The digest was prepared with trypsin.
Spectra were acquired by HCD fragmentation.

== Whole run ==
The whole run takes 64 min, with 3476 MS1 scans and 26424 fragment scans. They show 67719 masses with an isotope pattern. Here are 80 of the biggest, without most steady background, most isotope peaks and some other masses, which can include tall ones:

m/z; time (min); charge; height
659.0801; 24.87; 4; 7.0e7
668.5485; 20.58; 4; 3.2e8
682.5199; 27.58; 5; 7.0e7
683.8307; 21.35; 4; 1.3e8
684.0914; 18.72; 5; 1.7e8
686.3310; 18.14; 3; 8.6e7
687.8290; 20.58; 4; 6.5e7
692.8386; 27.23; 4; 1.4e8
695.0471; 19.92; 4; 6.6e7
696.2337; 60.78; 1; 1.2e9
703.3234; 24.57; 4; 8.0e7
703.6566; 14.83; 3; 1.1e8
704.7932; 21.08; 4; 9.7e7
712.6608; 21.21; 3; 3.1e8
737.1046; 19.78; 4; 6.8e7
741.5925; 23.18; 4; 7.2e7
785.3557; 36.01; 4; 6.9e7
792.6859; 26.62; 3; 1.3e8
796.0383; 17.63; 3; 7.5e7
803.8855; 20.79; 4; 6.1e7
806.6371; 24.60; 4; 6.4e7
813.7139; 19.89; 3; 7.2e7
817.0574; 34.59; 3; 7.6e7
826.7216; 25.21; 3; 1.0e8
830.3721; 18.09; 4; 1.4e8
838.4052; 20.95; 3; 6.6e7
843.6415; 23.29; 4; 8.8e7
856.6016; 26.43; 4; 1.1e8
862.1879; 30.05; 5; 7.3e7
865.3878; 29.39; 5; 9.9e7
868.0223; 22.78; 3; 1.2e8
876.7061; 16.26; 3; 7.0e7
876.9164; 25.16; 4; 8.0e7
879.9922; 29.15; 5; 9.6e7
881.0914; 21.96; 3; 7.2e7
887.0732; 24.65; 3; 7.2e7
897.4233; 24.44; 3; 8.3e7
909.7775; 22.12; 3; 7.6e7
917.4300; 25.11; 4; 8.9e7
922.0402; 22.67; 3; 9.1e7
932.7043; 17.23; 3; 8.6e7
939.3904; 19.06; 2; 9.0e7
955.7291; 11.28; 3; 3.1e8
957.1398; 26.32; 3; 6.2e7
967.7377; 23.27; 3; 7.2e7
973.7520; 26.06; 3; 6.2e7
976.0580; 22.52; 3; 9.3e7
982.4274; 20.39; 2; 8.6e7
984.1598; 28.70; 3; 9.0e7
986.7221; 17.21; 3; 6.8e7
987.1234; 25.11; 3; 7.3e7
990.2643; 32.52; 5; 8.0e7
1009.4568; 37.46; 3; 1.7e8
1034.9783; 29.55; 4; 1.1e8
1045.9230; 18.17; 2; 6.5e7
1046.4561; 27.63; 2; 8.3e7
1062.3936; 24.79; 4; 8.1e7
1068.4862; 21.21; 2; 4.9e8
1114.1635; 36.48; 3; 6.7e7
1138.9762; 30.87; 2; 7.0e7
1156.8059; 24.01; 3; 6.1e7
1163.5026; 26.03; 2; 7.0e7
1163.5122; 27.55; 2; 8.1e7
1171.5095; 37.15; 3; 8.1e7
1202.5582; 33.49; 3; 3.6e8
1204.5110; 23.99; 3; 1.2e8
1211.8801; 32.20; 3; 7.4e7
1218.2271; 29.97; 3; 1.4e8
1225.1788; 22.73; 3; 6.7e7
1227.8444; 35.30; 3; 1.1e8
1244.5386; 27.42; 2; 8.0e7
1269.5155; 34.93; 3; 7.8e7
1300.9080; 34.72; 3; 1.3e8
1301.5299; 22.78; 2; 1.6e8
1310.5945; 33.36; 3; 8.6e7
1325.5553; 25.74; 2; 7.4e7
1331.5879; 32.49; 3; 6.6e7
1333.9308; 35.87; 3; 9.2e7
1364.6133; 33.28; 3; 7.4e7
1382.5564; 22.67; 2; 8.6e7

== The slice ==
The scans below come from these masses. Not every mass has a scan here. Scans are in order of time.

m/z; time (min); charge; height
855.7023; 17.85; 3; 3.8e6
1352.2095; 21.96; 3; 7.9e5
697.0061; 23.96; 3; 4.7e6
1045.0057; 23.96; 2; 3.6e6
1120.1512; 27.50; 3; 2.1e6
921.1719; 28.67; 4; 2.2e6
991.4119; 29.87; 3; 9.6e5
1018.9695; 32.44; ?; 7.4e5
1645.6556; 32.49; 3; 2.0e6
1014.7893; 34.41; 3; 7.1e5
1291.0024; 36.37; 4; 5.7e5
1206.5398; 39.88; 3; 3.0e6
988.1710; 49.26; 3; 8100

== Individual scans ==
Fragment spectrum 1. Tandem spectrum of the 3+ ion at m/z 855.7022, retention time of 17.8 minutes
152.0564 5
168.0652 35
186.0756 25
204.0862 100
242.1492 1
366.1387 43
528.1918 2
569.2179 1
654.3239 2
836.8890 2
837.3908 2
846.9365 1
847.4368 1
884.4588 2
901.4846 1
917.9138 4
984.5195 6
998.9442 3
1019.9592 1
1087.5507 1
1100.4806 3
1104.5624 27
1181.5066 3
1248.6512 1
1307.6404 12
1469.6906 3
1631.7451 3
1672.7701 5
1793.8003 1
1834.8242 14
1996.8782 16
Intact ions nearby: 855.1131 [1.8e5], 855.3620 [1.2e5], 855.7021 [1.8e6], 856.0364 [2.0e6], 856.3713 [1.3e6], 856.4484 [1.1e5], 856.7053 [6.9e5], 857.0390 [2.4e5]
Marked peaks: none made
Likeliest peptide: no reliable match

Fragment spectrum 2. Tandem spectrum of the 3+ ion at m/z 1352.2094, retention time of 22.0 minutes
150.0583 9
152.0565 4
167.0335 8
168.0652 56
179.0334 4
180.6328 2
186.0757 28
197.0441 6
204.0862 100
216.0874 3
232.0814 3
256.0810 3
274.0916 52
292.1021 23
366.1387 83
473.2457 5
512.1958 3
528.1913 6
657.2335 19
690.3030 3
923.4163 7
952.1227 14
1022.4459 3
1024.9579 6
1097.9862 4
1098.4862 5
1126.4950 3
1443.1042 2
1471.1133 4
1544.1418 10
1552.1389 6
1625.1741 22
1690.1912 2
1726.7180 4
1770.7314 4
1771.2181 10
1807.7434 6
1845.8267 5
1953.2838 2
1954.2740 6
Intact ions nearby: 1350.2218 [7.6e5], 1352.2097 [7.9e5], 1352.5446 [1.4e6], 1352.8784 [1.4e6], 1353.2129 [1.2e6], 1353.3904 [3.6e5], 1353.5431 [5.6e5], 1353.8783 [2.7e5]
Marked peaks: none made
Likeliest peptide: no reliable match

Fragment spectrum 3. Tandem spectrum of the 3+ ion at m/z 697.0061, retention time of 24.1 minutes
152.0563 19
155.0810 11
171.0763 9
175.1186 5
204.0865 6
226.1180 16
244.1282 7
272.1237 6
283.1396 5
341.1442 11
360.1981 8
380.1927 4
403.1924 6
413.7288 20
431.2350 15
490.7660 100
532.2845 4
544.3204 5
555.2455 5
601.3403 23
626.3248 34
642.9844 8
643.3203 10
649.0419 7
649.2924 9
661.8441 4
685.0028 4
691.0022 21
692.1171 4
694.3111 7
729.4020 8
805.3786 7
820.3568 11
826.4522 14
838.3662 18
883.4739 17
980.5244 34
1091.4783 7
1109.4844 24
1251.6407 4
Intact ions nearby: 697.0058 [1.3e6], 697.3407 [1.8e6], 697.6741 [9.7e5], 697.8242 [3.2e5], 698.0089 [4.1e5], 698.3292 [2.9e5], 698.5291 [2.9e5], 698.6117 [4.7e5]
Marked peaks: 490.7660 y10²⁺, 980.5244 y10, 1109.4844 b14, 601.3403 y6, 691.0022 p-H2O³⁺, 413.7288 y8²⁺, 883.4739 y9, 226.1180 int PQ, 431.2350 y4, 826.4522 y8, 341.1442 int PGAD, 155.0810 int PG, 360.1981 y3, 729.4020 y7, 1091.4783 b14-H2O, 175.1186 y1, 283.1396 int GPQ, 544.3204 y5, 532.2845 y11-H2O²⁺, 380.1927 int PGPQ, 661.8441 y14²⁺
Likeliest peptide: GSPGADGPAGSPGTPGPQGIAGQR
ID confidence: very likely, 90%
Next best: n/a

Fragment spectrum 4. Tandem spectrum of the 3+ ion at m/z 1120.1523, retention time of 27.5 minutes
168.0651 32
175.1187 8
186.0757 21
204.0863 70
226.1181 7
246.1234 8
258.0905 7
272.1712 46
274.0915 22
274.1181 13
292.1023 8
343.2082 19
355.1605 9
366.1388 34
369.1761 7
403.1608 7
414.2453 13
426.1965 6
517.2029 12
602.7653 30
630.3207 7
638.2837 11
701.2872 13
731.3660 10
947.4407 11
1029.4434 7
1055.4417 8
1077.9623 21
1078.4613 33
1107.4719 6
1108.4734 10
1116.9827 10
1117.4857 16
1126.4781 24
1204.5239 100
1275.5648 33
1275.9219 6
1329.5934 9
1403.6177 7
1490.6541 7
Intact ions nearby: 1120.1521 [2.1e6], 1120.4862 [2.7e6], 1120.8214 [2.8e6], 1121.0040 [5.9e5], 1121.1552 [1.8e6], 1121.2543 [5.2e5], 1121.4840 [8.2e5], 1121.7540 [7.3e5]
Marked peaks: none made
Likeliest peptide: not identified

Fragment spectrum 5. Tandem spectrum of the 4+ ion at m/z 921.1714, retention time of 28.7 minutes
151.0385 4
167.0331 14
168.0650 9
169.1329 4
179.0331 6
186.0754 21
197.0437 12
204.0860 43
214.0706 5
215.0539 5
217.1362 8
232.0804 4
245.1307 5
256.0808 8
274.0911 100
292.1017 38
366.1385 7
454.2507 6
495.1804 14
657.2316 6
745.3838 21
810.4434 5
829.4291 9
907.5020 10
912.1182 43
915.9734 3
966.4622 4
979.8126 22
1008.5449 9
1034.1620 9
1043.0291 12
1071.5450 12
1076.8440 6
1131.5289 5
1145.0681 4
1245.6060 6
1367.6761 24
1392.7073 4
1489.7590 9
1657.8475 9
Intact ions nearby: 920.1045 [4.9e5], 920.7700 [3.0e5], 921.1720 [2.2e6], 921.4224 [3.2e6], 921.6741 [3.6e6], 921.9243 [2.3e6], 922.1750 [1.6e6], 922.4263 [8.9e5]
Marked peaks: none made
Likeliest peptide: unknown

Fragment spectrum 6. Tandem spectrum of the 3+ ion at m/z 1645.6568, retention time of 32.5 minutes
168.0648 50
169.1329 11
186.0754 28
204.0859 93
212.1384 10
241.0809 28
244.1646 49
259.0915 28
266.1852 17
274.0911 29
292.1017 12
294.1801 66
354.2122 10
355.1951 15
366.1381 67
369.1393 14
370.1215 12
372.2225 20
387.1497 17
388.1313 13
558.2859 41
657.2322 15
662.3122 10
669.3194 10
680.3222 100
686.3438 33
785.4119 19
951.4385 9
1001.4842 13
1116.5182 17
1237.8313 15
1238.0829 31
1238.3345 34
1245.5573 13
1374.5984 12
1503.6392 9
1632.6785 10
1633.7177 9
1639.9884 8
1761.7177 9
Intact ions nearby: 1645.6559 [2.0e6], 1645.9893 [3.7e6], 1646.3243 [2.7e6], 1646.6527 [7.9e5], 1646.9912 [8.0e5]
Marked peaks: none made
Likeliest peptide: no reliable match

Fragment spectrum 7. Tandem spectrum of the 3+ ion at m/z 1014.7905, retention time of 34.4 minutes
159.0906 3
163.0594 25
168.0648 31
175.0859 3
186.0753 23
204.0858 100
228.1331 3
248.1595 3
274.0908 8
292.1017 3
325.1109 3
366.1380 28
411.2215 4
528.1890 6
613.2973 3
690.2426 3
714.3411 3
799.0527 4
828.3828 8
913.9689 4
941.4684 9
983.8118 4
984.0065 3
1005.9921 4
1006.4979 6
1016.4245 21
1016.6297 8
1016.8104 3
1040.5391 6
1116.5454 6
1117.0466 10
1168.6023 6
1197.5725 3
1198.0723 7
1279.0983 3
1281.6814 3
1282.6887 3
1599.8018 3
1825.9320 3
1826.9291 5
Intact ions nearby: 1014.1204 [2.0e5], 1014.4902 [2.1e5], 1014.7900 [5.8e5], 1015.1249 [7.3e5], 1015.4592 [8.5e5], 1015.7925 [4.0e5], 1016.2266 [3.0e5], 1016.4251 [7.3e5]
Marked peaks: none made
Likeliest peptide: none found

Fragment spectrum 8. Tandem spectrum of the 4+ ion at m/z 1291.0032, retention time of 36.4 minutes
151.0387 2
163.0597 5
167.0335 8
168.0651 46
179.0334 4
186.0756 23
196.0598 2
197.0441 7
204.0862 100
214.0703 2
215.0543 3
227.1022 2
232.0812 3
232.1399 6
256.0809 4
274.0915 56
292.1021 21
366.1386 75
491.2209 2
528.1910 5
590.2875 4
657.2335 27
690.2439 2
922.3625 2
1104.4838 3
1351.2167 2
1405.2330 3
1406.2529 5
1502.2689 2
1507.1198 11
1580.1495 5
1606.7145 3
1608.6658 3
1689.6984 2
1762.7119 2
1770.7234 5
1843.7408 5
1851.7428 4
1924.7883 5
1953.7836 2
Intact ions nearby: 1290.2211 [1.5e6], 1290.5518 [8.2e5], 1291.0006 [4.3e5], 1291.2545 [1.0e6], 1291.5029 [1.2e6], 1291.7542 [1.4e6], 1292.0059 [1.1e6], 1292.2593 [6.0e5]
Marked peaks: none made
Likeliest peptide: none found

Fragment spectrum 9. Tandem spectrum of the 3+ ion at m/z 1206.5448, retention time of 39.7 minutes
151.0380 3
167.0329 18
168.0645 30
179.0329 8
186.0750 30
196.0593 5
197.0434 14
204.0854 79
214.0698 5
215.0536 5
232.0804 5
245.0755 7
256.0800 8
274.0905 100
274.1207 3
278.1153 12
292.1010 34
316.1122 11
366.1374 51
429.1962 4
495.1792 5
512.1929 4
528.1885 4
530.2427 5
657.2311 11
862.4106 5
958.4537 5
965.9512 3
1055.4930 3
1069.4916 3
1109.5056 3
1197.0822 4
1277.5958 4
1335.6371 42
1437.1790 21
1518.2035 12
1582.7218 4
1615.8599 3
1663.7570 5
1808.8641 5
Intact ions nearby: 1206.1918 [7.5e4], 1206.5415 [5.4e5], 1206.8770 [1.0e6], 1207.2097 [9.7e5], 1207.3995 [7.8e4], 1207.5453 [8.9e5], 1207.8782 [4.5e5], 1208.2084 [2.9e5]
Marked peaks: none made
Likeliest peptide: no confident match

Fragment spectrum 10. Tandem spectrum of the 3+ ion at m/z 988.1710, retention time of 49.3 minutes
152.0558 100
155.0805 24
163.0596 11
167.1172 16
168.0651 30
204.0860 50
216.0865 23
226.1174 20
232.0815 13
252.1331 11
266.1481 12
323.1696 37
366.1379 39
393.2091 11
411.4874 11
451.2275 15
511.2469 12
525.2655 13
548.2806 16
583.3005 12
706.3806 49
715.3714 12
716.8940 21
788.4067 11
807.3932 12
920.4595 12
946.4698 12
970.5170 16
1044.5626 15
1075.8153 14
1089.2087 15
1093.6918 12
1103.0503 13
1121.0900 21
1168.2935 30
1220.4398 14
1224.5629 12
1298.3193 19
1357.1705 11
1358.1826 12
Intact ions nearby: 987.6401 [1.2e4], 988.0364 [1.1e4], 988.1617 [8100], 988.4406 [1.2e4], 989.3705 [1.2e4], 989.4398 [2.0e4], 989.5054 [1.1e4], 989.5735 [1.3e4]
Marked peaks: none made
Likeliest peptide: not identified

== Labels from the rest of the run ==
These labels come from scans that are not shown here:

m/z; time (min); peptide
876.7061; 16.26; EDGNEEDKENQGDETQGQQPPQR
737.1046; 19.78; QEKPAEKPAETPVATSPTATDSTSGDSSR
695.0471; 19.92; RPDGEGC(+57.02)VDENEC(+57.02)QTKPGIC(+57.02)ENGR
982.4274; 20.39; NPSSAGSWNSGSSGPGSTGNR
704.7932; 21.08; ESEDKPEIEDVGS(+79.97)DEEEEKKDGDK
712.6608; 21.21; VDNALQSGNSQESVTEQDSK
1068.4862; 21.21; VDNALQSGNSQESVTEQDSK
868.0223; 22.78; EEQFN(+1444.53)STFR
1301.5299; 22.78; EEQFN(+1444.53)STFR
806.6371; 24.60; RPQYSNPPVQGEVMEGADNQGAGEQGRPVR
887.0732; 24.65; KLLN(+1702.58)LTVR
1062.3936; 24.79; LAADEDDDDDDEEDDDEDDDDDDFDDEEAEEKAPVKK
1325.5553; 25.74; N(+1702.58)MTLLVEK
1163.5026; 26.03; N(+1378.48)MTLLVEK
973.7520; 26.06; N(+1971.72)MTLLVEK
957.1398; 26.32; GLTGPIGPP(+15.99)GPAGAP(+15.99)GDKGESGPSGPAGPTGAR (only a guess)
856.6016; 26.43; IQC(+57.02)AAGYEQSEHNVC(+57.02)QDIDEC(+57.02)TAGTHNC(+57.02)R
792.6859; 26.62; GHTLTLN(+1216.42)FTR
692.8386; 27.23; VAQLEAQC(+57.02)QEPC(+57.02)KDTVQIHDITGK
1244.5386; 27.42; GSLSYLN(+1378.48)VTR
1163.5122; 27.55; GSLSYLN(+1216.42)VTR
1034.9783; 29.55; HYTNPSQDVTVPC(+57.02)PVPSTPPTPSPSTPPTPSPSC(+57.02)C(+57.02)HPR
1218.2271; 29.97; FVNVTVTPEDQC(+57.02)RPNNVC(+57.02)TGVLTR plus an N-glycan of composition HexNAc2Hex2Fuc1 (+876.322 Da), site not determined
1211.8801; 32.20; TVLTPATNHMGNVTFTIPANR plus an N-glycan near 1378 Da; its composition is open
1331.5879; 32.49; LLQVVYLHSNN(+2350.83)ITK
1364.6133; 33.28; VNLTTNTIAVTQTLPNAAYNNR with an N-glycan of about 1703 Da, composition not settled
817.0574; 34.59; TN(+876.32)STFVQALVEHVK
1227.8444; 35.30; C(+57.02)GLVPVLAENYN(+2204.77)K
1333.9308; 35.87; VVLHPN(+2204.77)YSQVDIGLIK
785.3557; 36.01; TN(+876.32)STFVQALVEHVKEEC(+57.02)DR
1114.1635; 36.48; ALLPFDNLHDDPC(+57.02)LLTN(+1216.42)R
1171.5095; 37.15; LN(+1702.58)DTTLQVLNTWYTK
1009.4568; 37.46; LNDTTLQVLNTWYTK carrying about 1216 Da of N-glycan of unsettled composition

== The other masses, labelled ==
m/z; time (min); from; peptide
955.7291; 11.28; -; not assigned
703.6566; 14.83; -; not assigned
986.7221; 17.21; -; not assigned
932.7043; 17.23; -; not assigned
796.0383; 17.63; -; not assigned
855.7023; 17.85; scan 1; not assigned
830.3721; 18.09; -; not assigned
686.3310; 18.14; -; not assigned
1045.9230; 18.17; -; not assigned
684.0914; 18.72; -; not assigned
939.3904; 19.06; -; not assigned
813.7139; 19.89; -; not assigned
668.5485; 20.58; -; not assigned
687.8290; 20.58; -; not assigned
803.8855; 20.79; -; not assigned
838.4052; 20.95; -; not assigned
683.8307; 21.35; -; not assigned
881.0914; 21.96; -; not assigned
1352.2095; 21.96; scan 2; not assigned
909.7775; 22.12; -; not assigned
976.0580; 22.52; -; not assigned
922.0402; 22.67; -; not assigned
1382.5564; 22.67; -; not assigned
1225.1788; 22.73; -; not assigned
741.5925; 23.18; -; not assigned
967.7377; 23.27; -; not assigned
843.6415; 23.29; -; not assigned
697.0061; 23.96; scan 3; GSPGADGPAGSPGTPGPQGIAGQR
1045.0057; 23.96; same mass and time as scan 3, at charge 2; GSPGADGPAGSPGTPGPQGIAGQR
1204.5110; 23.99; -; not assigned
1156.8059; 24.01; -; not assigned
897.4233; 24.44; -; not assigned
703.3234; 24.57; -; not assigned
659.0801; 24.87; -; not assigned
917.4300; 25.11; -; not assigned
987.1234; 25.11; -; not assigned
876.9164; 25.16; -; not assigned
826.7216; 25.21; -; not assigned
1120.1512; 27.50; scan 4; not assigned
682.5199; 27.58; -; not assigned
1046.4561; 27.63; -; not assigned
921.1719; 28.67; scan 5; not assigned
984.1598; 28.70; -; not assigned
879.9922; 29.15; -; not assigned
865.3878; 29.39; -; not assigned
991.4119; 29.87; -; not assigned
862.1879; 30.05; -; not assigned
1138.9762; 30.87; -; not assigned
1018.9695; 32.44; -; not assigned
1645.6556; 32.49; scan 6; not assigned
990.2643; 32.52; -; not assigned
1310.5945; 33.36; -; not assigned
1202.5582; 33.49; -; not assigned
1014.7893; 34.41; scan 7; not assigned
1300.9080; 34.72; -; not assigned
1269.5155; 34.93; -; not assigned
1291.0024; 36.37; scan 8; not assigned
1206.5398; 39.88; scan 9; not assigned
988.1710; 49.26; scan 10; not assigned
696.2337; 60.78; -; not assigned